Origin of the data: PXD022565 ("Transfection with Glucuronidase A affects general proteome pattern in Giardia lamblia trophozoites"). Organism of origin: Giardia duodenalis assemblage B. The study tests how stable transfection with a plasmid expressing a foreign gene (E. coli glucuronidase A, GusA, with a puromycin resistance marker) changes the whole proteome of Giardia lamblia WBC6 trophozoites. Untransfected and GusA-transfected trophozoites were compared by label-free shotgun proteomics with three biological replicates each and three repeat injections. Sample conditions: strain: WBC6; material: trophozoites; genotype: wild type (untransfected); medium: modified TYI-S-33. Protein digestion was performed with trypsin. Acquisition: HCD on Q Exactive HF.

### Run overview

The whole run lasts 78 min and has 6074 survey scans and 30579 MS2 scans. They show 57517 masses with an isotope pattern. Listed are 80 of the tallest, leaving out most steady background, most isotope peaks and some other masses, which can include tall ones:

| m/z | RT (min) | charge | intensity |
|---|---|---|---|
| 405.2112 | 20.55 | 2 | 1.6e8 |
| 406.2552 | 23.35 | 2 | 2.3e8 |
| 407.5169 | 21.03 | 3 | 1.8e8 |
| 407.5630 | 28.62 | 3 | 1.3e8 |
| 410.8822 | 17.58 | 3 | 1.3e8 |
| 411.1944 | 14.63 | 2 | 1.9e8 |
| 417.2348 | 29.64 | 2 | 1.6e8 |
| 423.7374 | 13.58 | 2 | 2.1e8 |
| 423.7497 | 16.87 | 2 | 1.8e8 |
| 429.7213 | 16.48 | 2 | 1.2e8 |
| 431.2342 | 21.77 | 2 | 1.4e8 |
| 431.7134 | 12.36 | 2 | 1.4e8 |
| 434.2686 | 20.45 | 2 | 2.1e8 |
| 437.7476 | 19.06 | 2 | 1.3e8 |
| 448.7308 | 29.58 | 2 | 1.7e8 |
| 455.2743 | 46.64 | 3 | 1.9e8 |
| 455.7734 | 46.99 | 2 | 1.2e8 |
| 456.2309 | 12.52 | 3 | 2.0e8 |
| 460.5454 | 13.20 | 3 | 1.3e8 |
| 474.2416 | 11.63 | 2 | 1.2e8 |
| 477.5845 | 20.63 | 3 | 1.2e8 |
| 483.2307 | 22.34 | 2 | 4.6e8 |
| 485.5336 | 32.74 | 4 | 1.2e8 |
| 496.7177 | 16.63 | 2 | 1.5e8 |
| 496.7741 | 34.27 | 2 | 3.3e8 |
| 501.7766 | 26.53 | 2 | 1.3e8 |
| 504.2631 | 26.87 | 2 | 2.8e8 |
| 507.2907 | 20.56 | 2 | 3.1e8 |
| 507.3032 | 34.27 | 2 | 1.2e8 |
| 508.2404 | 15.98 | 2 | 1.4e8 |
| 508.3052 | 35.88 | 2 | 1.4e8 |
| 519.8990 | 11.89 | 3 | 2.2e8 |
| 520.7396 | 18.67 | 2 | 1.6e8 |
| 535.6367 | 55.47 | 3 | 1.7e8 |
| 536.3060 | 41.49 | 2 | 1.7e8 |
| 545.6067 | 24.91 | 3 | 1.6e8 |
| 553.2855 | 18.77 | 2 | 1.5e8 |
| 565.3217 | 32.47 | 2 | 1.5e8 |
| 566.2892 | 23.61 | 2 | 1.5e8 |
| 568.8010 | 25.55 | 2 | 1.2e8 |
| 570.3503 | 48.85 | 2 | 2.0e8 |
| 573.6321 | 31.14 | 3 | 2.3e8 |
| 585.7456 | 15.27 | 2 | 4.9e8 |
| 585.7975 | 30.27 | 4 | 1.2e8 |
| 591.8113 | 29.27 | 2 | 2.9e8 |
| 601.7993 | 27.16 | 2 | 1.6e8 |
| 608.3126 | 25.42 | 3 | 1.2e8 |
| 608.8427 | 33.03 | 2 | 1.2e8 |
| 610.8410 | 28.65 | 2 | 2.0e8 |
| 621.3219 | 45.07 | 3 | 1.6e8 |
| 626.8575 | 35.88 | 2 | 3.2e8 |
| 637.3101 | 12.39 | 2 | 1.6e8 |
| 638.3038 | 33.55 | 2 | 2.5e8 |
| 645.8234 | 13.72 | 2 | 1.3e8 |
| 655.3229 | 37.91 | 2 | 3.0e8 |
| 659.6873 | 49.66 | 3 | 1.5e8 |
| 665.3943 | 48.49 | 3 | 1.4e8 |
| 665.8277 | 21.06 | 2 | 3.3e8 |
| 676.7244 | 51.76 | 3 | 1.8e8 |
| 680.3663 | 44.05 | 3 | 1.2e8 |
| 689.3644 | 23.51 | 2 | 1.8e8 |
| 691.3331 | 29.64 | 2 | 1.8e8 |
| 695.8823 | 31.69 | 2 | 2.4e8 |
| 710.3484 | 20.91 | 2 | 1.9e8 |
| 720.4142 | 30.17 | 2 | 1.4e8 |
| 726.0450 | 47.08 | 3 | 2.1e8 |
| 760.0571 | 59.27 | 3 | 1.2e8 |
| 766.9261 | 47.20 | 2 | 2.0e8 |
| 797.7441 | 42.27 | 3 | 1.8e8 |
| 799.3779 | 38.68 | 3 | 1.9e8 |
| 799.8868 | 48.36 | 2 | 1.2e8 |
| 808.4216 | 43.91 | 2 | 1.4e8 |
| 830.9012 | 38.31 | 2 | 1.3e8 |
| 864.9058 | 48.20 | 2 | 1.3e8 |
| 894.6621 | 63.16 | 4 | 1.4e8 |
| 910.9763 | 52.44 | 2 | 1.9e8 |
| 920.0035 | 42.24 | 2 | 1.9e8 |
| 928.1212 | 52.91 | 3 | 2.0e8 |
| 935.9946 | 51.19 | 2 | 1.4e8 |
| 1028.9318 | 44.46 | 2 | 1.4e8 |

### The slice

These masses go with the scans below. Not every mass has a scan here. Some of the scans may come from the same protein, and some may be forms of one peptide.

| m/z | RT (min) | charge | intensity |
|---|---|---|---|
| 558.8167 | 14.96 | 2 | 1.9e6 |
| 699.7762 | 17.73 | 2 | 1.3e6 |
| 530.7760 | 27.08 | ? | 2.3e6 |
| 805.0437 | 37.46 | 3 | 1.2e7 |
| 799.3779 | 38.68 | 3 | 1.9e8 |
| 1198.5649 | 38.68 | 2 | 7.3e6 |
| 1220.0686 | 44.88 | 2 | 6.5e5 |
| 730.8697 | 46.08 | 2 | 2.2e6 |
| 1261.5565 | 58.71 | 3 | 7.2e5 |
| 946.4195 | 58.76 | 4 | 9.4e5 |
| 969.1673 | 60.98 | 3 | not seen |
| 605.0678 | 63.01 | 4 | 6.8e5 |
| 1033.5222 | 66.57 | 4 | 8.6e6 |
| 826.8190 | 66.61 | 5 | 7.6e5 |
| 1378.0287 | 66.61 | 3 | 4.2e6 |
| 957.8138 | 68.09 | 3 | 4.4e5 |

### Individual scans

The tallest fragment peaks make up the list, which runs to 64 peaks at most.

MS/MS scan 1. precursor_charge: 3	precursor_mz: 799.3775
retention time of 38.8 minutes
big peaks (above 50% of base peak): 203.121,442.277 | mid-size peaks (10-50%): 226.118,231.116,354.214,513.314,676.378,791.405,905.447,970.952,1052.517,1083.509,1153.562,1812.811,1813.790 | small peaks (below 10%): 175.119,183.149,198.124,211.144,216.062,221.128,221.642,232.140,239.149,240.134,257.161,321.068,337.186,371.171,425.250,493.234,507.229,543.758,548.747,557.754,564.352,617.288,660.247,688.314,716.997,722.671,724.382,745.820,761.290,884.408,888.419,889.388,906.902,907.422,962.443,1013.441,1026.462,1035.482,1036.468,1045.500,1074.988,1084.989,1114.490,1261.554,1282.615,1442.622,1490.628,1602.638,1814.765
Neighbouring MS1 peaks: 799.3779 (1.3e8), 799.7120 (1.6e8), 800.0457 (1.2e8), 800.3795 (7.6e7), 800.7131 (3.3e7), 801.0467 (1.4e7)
Fragment matches:
* 175.12 = y1
* 183.15 = internal PL-CO
* 198.12 = internal PQ-CO
* 203.12 = a2
* 211.14 = internal PL
* 221.64 = y4²⁺
* 226.12 = internal PQ
* 231.12 = b2
* 232.14 = y2
* 257.16 = y5²⁺
* 321.07 = internal C(+57.02)C(+57.02)
* 354.21 = internal PQK
* 371.17 = internal PLC(+57.02)
* 425.25 = y4-NH3
* 442.28 = y4
* 513.31 = y5
* 564.35 = internal PQKPL
* 660.25 = internal PLC(+57.02)C(+57.02)E
* 676.38 = y6
* 722.67 = y18³⁺
* 724.38 = internal PQKPLC(+57.02)
* 761.29 = internal PLC(+57.02)C(+57.02)ET
* 791.41 = y7
* 888.42 = y8-NH3
* 905.45 = y8
* 906.90 = y15²⁺
* 962.44 = y16-NH3²⁺
* 970.95 = y16²⁺
* 1026.46 = b17²⁺
* 1035.48 = y9-NH3
* 1052.52 = y9
* 1074.99 = y18-NH3²⁺
* 1083.51 = y18²⁺
* 1153.56 = y10
* 1282.62 = y11
* 1812.81 = y15
Call: MVPQKPLC(+57.02)C(+57.02)ETFNDYAPLGR [almost certain, 99%]

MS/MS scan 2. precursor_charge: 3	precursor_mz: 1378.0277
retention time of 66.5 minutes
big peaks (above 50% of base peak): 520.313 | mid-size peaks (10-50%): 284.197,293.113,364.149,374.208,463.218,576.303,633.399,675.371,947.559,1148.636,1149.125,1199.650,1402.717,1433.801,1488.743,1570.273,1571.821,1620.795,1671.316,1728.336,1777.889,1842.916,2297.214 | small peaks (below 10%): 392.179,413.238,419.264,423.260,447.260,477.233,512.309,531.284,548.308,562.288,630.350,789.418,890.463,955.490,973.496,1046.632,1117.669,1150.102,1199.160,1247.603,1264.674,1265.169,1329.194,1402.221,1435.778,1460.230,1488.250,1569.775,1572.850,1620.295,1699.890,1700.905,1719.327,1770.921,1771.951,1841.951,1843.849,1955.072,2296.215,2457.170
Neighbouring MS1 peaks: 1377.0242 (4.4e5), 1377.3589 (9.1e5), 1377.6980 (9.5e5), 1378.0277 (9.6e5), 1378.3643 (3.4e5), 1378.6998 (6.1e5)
Fragment matches:
* 284.20 = b3
* 293.11 = internal YE
* 364.15 = internal AYE
* 374.21 = internal LPY
* 392.18 = internal YEV
* 419.26 = a4
* 423.26 = y3
* 447.26 = b4
* 463.22 = internal VAYE
* 520.31 = y4
* 548.31 = a5
* 576.30 = b5
* 633.40 = y5
* 675.37 = b6
* 789.42 = b7
* 890.46 = b8
* 947.56 = y8
* 973.50 = b9-H2O
* 1046.63 = y9
* 1117.67 = y10
* 1148.64 = y22²⁺
* 1199.16 = y23²⁺
* 1264.67 = y24²⁺
* 1265.17 = y24²⁺ 13C
* 1329.19 = y25²⁺
* 1402.72 = y26²⁺
* 1433.80 = y14
* 1460.23 = y27²⁺
* 1488.74 = y28²⁺
* 1570.27 = y29²⁺
* 1620.80 = y30²⁺
* 1671.32 = y31²⁺
* 1699.89 = y16
* 1700.91 = y16 13C
* 1719.33 = y32-H2O²⁺
* 1728.34 = y32²⁺
* 1770.92 = y17
* 1777.89 = y33²⁺
* 1841.95 = y18
* 1955.07 = y19
* 2296.22 = y22
* 2297.21 = y22 13C
Call: LVAYEVNTTYGDFQ(+0.98)MTPLMLAAEHGSTAAVSNLLPYLK selected as M+2 [highly likely, 90%]

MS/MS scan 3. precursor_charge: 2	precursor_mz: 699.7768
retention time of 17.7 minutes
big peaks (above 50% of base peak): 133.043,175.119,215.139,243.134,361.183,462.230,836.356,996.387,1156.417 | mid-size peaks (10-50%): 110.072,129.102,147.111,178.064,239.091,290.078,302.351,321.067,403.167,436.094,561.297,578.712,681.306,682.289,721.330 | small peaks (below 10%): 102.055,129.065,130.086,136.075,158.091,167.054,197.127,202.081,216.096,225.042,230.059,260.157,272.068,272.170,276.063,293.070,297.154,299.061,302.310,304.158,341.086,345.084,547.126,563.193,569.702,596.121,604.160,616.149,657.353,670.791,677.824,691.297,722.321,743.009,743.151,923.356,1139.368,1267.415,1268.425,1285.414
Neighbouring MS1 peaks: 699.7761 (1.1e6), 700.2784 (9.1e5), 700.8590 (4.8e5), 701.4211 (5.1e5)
Fragment matches:
* 102.06 = imm. E
* 133.04 = imm. C(cam)
* 158.09 = y1-NH3
* 175.12 = y1
* 215.14 = a2
* 243.13 = b2
* 276.06 = internal C(+57.02)D
* 304.16 = y2
* 321.07 = internal C(+57.02)C(+57.02)
* 361.18 = y3
* 403.17 = b3
* 436.09 = internal C(+57.02)C(+57.02)D
* 462.23 = y4
* 561.30 = y5
* 563.19 = b4
* 569.70 = y9-H2O²⁺
* 578.71 = y9²⁺
* 721.33 = y6
* 836.36 = y7
* 996.39 = y8
* 1156.42 = y9
* 1268.43 = y10-NH3
Call: LEC(+57.02)C(+57.02)DC(+57.02)VTGER [almost certain, 99%]

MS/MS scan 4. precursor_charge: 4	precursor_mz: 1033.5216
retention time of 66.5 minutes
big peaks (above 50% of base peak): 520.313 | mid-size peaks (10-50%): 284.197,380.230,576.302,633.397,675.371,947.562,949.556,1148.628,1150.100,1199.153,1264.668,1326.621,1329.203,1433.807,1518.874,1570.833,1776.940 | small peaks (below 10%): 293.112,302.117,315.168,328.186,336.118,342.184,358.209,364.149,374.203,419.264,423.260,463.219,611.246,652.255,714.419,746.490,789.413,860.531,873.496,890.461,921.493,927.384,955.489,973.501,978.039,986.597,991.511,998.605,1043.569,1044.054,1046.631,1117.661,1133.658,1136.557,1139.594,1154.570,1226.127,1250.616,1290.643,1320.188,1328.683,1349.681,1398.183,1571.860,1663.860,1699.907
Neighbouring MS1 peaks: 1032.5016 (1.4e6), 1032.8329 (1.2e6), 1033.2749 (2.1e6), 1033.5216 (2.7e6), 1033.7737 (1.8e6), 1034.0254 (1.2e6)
Fragment matches:
* 284.20 = b3
* 293.11 = internal YE
* 315.17 = internal VNT
* 336.12 = internal YGD
* 342.18 = internal PLM
* 364.15 = internal AYE
* 423.26 = y3
* 463.22 = internal VAYE
* 520.31 = y4
* 576.30 = b5
* 633.40 = y5
* 675.37 = b6
* 746.49 = y6
* 789.41 = b7
* 860.53 = y7
* 890.46 = b8
* 921.49 = y18²⁺
* 947.56 = y8
* 973.50 = y27³⁺
* 978.04 = y19²⁺
* 991.51 = b9
* 1043.57 = y20²⁺
* 1046.63 = y9
* 1117.66 = y10
* 1136.56 = b10-H2O
* 1148.63 = y22²⁺
* 1154.57 = b10
* 1199.15 = y23²⁺
* 1264.67 = y24²⁺
* 1320.19 = y25-NH3²⁺
* 1326.62 = b12
* 1328.68 = y25²⁺
* 1433.81 = y14
* 1699.91 = y16
Call: LVAYEVNTTYGDFQMTPLMLAAEHGSTAAVSNLLPYLK selected as M+2 [highly likely, 95%]

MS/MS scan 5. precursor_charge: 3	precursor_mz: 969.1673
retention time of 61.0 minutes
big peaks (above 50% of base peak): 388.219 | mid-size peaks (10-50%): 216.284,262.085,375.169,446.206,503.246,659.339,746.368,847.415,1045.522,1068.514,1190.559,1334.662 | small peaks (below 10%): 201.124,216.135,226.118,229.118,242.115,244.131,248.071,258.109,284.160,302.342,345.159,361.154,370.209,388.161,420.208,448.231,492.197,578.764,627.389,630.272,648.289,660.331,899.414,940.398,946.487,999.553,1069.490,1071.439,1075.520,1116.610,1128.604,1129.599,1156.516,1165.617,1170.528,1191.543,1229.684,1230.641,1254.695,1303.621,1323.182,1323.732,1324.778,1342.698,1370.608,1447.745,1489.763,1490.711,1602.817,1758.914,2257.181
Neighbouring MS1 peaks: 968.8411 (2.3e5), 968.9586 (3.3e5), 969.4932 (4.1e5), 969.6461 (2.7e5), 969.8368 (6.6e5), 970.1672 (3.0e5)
Fragment matches:
* 201.12 = internal SL
* 216.14 = y2-H2O
* 226.12 = internal SGV-H2O
* 229.12 = internal LD
* 242.12 = internal PGS
* 244.13 = internal SGV
* 262.09 = b2
* 345.16 = internal C(+57.02)LA
* 370.21 = y4-H2O
* 375.17 = b3
* 388.22 = y4
* 446.21 = b4
* 503.25 = y5
* 630.27 = b6-H2O
* 648.29 = b6
* 659.34 = y7
* 746.37 = y8
* 847.42 = y9
* 946.49 = y10
* 1045.52 = b10
* 1075.52 = y11
* 1129.60 = y22²⁺
* 1190.56 = y12
* 1230.64 = y24²⁺
* 1303.62 = y13
* 1342.70 = b13
* 1489.76 = b14
Call: TC(+57.02)LAMALAGRPSLFLLDEVTSGVDPGSK [almost certain, 99%]

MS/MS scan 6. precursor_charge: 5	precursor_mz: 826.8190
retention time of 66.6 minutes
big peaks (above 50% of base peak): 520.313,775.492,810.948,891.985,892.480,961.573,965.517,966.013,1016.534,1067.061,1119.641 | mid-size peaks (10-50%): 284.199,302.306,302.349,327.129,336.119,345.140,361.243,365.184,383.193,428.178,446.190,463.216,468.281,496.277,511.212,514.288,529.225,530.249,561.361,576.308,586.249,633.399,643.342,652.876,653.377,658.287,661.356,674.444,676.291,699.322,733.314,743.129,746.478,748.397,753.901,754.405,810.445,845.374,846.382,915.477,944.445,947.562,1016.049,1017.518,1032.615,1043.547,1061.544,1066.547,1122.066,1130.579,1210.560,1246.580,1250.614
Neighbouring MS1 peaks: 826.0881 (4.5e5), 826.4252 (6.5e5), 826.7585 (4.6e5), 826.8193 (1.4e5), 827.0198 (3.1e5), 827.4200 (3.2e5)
Fragment matches:
* 284.20 = b3
* 520.31 = y4
* 576.31 = b5
* 633.40 = y5
* 746.48 = y6
* 947.56 = y8
* 1043.55 = y20²⁺
Call: LVAYEVNTTYGDFQMTPLMLAAEHGSTAAVSNLLPYLK selected as M+1 [about even, 55%] / LVAYEVN(+0.98)TTYGDFQMTPLMLAAEHGSTAAVSNLLPYLK [less likely, 5%]
A deamidated peptide is hard to tell from a heavier isotope of the unmodified one.

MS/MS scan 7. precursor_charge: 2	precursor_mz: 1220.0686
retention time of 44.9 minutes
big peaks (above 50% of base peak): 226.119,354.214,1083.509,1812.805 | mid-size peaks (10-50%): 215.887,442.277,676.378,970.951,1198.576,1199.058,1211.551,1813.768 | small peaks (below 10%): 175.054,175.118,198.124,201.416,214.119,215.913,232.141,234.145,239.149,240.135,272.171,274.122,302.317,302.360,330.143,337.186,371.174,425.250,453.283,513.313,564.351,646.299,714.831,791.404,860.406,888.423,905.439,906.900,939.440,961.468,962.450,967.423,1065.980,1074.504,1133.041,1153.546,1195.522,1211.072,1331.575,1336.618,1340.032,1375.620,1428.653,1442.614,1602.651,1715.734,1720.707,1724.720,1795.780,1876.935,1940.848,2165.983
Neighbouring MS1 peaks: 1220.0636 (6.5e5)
Relative to scan 1, this peptide measures about 43.01 Da heavier. The peaks in common include scan 1's y6, y7, y8, y10, y15, y15²⁺, y16²⁺ and y18²⁺. Shifted by that mass: scan 1's b2 to 274.12.
Fragment matches:
* 175.05 = b1
* 175.12 = y1
* 198.12 = internal PQ-CO
* 226.12 = internal PQ
* 232.14 = y2
* 274.12 = b2
* 354.21 = internal PQK
* 371.17 = b3
* 425.25 = y4-NH3
* 442.28 = y4
* 453.28 = internal VPQK
* 513.31 = y5
* 564.35 = internal PQKPL
* 676.38 = y6
* 791.40 = y7
* 888.42 = y8-NH3
* 905.44 = y8
* 906.90 = y15²⁺
* 962.45 = y16-NH3²⁺
* 970.95 = y16²⁺
* 1074.50 = y18-H2O²⁺
* 1083.51 = y18²⁺
* 1133.04 = y19²⁺
* 1153.55 = y10
* 1211.07 = precursor-H2O²⁺
* 1211.55 = precursor-NH3²⁺
* 1442.61 = y12
* 1602.65 = y13
* 1715.73 = y14
* 1795.78 = y15-NH3
* 1812.81 = y15
* 2165.98 = y18
Call: (+43.01)-MVPQKPLC(+57.02)C(+57.02)ETFNDYAPLGR [highly likely, 85%]

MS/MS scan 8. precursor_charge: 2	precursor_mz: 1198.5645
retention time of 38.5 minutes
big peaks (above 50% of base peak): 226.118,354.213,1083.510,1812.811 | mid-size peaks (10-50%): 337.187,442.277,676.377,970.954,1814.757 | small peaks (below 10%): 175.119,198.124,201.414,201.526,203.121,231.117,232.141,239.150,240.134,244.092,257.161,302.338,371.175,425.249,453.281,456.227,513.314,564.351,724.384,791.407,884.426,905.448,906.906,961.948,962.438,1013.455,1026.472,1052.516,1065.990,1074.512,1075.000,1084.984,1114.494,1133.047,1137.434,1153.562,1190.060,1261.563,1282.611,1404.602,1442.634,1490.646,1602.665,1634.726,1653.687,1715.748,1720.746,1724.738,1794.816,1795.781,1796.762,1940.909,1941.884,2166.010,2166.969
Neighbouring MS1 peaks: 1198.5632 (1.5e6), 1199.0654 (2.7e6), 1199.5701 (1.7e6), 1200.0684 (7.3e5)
Same neutral mass as scan 1, in a different charge state and at about the same time. Shared peaks include scan 1's y8, y9, y10, y11, y15, y15²⁺, y16²⁺ and y18²⁺.
Fragment matches:
* 175.12 = y1
* 198.12 = internal PQ-CO
* 203.12 = a2
* 226.12 = internal PQ
* 231.12 = b2
* 232.14 = y2
* 257.16 = internal QK
* 354.21 = internal PQK
* 371.18 = internal PLC(+57.02)
* 425.25 = y4-NH3
* 442.28 = y4
* 453.28 = internal VPQK
* 456.23 = b4
* 513.31 = y5
* 564.35 = internal PQKPL
* 676.38 = y6
* 724.38 = internal PQKPLC(+57.02)
* 791.41 = y7
* 905.45 = y8
* 906.91 = y15²⁺
* 961.95 = y16-H2O²⁺
* 962.44 = y16-NH3²⁺
* 970.95 = y16²⁺
* 1052.52 = y9
* 1074.51 = y18-H2O²⁺
* 1075.00 = y18-NH3²⁺
* 1083.51 = y18²⁺
* 1133.05 = y19²⁺
* 1153.56 = y10
* 1190.06 = precursor-NH3²⁺
* 1282.61 = y11
* 1442.63 = y12
* 1602.67 = y13
* 1715.75 = y14
* 1720.75 = b14
* 1795.78 = y15-NH3
* 1812.81 = y15
* 1940.91 = y16
* 2166.01 = y18
Call: MVPQKPLC(+57.02)C(+57.02)ETFNDYAPLGR [almost certain, 99%]

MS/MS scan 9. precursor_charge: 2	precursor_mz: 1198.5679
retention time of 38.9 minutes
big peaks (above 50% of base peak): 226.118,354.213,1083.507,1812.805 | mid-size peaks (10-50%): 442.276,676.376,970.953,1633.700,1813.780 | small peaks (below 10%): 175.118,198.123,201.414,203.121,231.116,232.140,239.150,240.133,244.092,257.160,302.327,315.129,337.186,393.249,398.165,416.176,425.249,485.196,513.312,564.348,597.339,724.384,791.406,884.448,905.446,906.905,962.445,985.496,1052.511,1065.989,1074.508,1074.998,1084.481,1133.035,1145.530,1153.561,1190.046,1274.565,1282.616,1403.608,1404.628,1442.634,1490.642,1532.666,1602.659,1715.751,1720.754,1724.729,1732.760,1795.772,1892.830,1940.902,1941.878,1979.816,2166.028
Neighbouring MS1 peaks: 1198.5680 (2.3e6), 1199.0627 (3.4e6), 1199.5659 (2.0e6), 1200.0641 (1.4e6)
The same precursor as scan 8 and at about the same time. Shared peaks include that scan's y14, y15, y15²⁺, y16, y16²⁺, y18, y18²⁺ and y19²⁺.
Fragment matches:
* 175.12 = y1
* 198.12 = internal PQ-CO
* 203.12 = a2
* 226.12 = internal PQ
* 231.12 = b2
* 232.14 = y2
* 257.16 = internal QK
* 354.21 = internal PQK
* 425.25 = y4-NH3
* 442.28 = y4
* 513.31 = y5
* 564.35 = internal PQKPL
* 676.38 = y6
* 724.38 = internal PQKPLC(+57.02)
* 791.41 = y7
* 905.45 = y8
* 906.91 = y15²⁺
* 962.45 = y16-NH3²⁺
* 970.95 = y16²⁺
* 1052.51 = y9
* 1074.51 = y18-H2O²⁺
* 1075.00 = y18-NH3²⁺
* 1083.51 = y18²⁺
* 1133.04 = y19²⁺
* 1153.56 = y10
* 1190.05 = precursor-NH3²⁺
* 1282.62 = y11
* 1442.63 = y12
* 1602.66 = y13
* 1715.75 = y14
* 1720.75 = b14
* 1795.77 = y15-NH3
* 1812.81 = y15
* 1940.90 = y16
* 2166.03 = y18
Call: MVPQKPLC(+57.02)C(+57.02)ETFNDYAPLGR [almost certain, 99%]

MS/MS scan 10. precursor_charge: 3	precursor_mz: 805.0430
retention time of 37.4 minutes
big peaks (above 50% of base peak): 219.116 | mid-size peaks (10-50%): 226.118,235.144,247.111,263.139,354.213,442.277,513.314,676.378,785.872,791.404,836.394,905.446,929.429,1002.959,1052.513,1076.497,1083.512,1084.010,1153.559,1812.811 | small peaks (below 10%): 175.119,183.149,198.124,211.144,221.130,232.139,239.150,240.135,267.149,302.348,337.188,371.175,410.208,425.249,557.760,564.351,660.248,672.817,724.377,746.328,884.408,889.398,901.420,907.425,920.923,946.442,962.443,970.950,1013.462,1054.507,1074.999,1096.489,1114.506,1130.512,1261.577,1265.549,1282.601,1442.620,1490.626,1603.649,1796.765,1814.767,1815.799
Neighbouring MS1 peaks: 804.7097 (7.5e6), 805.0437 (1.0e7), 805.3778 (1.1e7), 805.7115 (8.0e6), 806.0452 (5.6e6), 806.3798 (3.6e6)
Fragment matches:
* 175.12 = y1
* 183.15 = internal PL-CO
* 198.12 = internal PQ-CO
* 211.14 = internal PL
* 219.12 = a2
* 226.12 = internal PQ
* 232.14 = y2
* 247.11 = b2
* 354.21 = internal PQK
* 371.18 = internal PLC(+57.02)
* 425.25 = y4-NH3
* 442.28 = y4
* 513.31 = y5
* 564.35 = internal PQKPL
* 660.25 = internal PLC(+57.02)C(+57.02)E
* 676.38 = y6
* 724.38 = internal PQKPLC(+57.02)
* 791.40 = y7
* 905.45 = y8
* 962.44 = y16-NH3²⁺
* 970.95 = y16²⁺
* 1052.51 = y9
* 1075.00 = y18-NH3²⁺
* 1083.51 = y18²⁺
* 1084.01 = y18²⁺ 13C
* 1130.51 = b9
* 1153.56 = y10
* 1282.60 = y11
* 1442.62 = y12
* 1812.81 = y15
Call: M(+15.99)VPQKPLC(+57.02)C(+57.02)ETFNDYAPLGR selected as M+1 [almost certain, 99%]

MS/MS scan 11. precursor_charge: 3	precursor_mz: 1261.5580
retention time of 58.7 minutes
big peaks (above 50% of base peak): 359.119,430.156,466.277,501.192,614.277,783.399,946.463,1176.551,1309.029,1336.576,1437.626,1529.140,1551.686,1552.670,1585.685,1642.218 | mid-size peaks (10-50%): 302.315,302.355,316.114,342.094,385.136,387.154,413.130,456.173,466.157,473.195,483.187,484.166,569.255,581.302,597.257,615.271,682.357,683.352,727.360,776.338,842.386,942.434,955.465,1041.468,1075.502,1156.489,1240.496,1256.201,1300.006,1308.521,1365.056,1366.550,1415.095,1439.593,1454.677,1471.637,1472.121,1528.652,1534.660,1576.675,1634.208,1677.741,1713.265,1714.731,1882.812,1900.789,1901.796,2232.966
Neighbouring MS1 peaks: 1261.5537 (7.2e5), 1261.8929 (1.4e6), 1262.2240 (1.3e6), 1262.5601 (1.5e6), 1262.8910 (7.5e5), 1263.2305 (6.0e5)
Fragment matches:
* 316.11 = internal DEA
* 342.09 = b3-NH3
* 359.12 = b3
* 413.13 = b4-NH3
* 430.16 = b4
* 466.28 = y3
* 473.20 = a5
* 483.19 = b5-H2O
* 484.17 = b5-NH3
* 501.19 = b5
* 581.30 = y4
* 614.28 = b6
* 727.36 = b7
* 776.34 = y12²⁺
* 783.40 = y6
* 842.39 = b8
* 946.46 = y7
* 955.47 = b9
* 1075.50 = y8
* 1176.55 = y9
* 1300.01 = y20-NH3²⁺
* 1308.52 = y20²⁺
* 1309.03 = y20²⁺ 13C
* 1336.58 = y10
* 1365.06 = y21²⁺
* 1437.63 = y11
* 1528.65 = y24²⁺
* 1576.68 = y25-NH3²⁺
* 1714.73 = y13
Call: NDEAALIDLVIHC(+57.02)SSEDWYNTC(+57.02)TEYTTDYKR [almost certain, 99%]

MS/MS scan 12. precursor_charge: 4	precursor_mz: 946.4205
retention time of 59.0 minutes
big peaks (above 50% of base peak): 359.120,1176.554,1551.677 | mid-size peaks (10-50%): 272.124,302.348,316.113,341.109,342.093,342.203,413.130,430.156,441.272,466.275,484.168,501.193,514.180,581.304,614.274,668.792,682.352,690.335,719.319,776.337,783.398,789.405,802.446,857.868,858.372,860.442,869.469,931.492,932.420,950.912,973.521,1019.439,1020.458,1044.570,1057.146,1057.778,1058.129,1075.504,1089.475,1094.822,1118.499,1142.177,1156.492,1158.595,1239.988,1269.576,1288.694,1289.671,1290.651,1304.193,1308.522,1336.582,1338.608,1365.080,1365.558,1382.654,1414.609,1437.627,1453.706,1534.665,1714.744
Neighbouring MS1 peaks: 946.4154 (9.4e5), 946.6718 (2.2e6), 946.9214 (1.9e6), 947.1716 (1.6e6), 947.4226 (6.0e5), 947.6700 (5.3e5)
Same neutral mass as scan 11, at another charge and at about the same time. The peaks in common include scan 11's y8, y9, y10, y11, y12²⁺, y13, y20²⁺ and y21²⁺.
Fragment matches:
* 272.12 = internal EAA
* 316.11 = internal DEA
* 341.11 = b3-H2O
* 342.09 = b3-NH3
* 342.20 = internal LID
* 359.12 = b3
* 413.13 = b4-NH3
* 430.16 = b4
* 441.27 = internal IDLV
* 466.28 = y3
* 484.17 = b5-NH3
* 501.19 = b5
* 581.30 = y4
* 614.27 = b6
* 668.79 = y10²⁺
* 682.35 = y5
* 719.32 = y11²⁺
* 776.34 = y12²⁺
* 783.40 = y6
* 857.87 = y13²⁺
* 858.37 = y13²⁺ 13C
* 950.91 = y14²⁺
* 1019.44 = y24³⁺
* 1057.15 = y25³⁺
* 1075.50 = y8
* 1094.82 = y26³⁺
* 1118.50 = y27³⁺
* 1142.18 = y28³⁺
* 1176.55 = y9
* 1239.99 = y19²⁺
* 1308.52 = y20²⁺
* 1336.58 = y10
* 1365.08 = y21²⁺
* 1414.61 = y22²⁺
* 1437.63 = y11
* 1534.67 = y12-NH3
* 1551.68 = y12
* 1714.74 = y13
Call: NDEAALIDLVIHC(+57.02)SSEDWYNTC(+57.02)TEYTTDYKR [almost certain, 99%]

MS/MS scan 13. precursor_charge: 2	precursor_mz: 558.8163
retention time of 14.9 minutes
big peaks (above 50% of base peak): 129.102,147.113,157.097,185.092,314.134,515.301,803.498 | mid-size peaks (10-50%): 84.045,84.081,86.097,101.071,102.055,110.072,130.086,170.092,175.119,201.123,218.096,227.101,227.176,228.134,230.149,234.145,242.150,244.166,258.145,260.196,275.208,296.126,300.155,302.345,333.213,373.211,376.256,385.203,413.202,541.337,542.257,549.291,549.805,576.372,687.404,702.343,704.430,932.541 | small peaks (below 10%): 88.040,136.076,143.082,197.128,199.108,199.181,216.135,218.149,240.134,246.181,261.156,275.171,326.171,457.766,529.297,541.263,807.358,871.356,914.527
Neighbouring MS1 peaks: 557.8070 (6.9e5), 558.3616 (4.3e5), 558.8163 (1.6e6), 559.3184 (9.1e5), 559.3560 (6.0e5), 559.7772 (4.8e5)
Fragment matches:
* 84.05 = imm. E-H2O
* 84.08 = imm. K-NH3
* 86.10 = imm. L/I
* 101.07 = imm. Q
* 102.06 = imm. E
* 129.10 = y1-H2O
* 130.09 = y1-NH3
* 147.11 = y1
* 157.10 = a2
* 185.09 = b2
* 199.11 = internal PE-CO
* 201.12 = internal SI
* 227.10 = internal PE
* 228.13 = internal VQ
* 230.15 = internal TK
* 275.21 = y2
* 296.13 = b3-H2O
* 314.13 = b3
* 326.17 = internal PEV
* 376.26 = y3
* 413.20 = b4
* 457.77 = y8-H2O²⁺
* 515.30 = y9²⁺
* 541.26 = b5
* 576.37 = y5
* 687.40 = y6-NH3
* 704.43 = y6
* 803.50 = y7
* 914.53 = y8-H2O
* 932.54 = y8
Call: SPEVQSITKK [almost certain, 99%]

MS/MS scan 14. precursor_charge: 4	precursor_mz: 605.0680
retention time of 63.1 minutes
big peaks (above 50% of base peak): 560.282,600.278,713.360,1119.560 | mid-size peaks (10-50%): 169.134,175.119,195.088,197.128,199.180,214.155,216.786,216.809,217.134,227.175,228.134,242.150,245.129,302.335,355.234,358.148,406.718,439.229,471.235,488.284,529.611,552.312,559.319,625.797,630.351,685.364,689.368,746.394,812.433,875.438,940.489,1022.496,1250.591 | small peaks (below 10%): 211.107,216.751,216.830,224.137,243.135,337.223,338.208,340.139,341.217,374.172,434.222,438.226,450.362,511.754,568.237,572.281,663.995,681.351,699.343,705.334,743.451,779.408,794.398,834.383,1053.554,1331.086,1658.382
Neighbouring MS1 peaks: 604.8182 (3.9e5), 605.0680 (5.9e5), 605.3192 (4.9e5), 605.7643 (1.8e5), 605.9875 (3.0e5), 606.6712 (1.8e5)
Fragment matches: no assignments
Call: not identified

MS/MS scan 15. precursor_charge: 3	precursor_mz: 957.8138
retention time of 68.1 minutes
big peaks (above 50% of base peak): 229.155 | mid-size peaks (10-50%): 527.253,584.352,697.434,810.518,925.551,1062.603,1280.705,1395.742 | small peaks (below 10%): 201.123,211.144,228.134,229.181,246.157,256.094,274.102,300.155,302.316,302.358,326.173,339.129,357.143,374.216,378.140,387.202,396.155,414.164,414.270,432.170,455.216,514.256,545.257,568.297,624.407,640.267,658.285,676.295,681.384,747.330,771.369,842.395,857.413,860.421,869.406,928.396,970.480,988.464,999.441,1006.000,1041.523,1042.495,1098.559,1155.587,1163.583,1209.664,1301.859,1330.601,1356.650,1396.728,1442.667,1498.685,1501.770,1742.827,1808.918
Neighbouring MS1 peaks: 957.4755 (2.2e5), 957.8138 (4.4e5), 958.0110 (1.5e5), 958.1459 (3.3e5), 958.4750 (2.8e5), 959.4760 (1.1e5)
Fragment matches:
* 211.14 = internal LP
* 246.16 = y2
* 256.09 = b3-H2O
* 274.10 = b3
* 300.16 = internal IDA
* 357.14 = b4-H2O
* 374.22 = y3
* 387.20 = internal MLAA
* 414.16 = b5-H2O
* 432.17 = b5
* 527.25 = b6-H2O
* 545.26 = b6
* 584.35 = y5
* 658.29 = b7-H2O
* 676.30 = b7
* 697.43 = y6
* 771.37 = b8-H2O
* 810.52 = y7
* 842.40 = b9-H2O
* 860.42 = b9
* 925.55 = y8
* 970.48 = y17²⁺
* 1006.00 = y18²⁺
* 1041.52 = y19²⁺
* 1062.60 = y9
* 1163.58 = y21²⁺
* 1209.66 = y10
* 1280.71 = y11
* 1395.74 = y12
* 1808.92 = y16
Call: DGTTGLMLAAMANDIDAFHDLLPIQAR selected as M+1 [almost certain, 99%]

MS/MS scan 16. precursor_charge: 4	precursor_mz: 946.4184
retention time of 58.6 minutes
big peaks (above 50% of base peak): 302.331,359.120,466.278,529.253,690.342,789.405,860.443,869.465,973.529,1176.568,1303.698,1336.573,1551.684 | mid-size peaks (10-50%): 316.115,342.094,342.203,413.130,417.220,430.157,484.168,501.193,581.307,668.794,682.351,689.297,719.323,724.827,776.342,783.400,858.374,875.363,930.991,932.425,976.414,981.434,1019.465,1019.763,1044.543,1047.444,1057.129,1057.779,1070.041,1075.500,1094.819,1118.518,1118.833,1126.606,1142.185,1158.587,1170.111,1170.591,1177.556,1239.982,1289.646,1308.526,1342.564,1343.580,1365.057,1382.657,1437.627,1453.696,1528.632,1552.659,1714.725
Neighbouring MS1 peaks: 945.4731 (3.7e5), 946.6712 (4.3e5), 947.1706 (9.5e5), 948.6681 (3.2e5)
Same neutral mass as scan 11, in a different charge state and at about the same time. Recurring here: scan 11's y9, y10, y11, y12²⁺, y13, y20²⁺, y21²⁺ and y24²⁺.
Fragment matches:
* 316.12 = internal DEA
* 342.09 = b3-NH3
* 342.20 = internal LID
* 359.12 = b3
* 413.13 = b4-NH3
* 430.16 = b4
* 466.28 = y3
* 484.17 = b5-NH3
* 501.19 = b5
* 529.25 = y8-H2O²⁺
* 581.31 = y4
* 668.79 = y10²⁺
* 682.35 = y5
* 719.32 = y11²⁺
* 776.34 = y12²⁺
* 783.40 = y6
* 1057.13 = y25³⁺
* 1075.50 = y8
* 1094.82 = y26³⁺
* 1118.52 = y27³⁺
* 1142.19 = y28³⁺
* 1176.57 = y9
* 1239.98 = y19²⁺
* 1308.53 = y20²⁺
* 1336.57 = y10
* 1365.06 = y21²⁺
* 1437.63 = y11
* 1528.63 = y24²⁺
* 1551.68 = y12
* 1714.73 = y13
Call: NDEAALIDLVIHC(+57.02)SSEDWYNTC(+57.02)TEYTTDYKR [almost certain, 99%]

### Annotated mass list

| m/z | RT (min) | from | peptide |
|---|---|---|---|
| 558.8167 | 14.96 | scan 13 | SPEVQSITKK |
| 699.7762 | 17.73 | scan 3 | LEC(+57.02)C(+57.02)DC(+57.02)VTGER |
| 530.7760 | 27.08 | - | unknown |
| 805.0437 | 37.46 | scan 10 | M(+15.99)VPQKPLC(+57.02)C(+57.02)ETFNDYAPLGR selected as M+1 |
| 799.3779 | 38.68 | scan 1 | MVPQKPLC(+57.02)C(+57.02)ETFNDYAPLGR |
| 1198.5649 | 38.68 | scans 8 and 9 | MVPQKPLC(+57.02)C(+57.02)ETFNDYAPLGR |
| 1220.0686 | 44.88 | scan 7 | (+43.01)-MVPQKPLC(+57.02)C(+57.02)ETFNDYAPLGR |
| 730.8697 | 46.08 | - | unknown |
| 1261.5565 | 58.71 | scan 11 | NDEAALIDLVIHC(+57.02)SSEDWYNTC(+57.02)TEYTTDYKR |
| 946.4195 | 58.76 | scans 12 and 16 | NDEAALIDLVIHC(+57.02)SSEDWYNTC(+57.02)TEYTTDYKR |
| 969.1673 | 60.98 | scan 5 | TC(+57.02)LAMALAGRPSLFLLDEVTSGVDPGSK |
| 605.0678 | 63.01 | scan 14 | unknown |
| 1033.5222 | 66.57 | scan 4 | LVAYEVNTTYGDFQMTPLMLAAEHGSTAAVSNLLPYLK selected as M+2 |
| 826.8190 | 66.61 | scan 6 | LVAYEVNTTYGDFQMTPLMLAAEHGSTAAVSNLLPYLK selected as M+1 (uncertain) |
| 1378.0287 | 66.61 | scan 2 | LVAYEVNTTYGDFQ(+0.98)MTPLMLAAEHGSTAAVSNLLPYLK selected as M+2 |
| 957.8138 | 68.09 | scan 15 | DGTTGLMLAAMANDIDAFHDLLPIQAR selected as M+1 |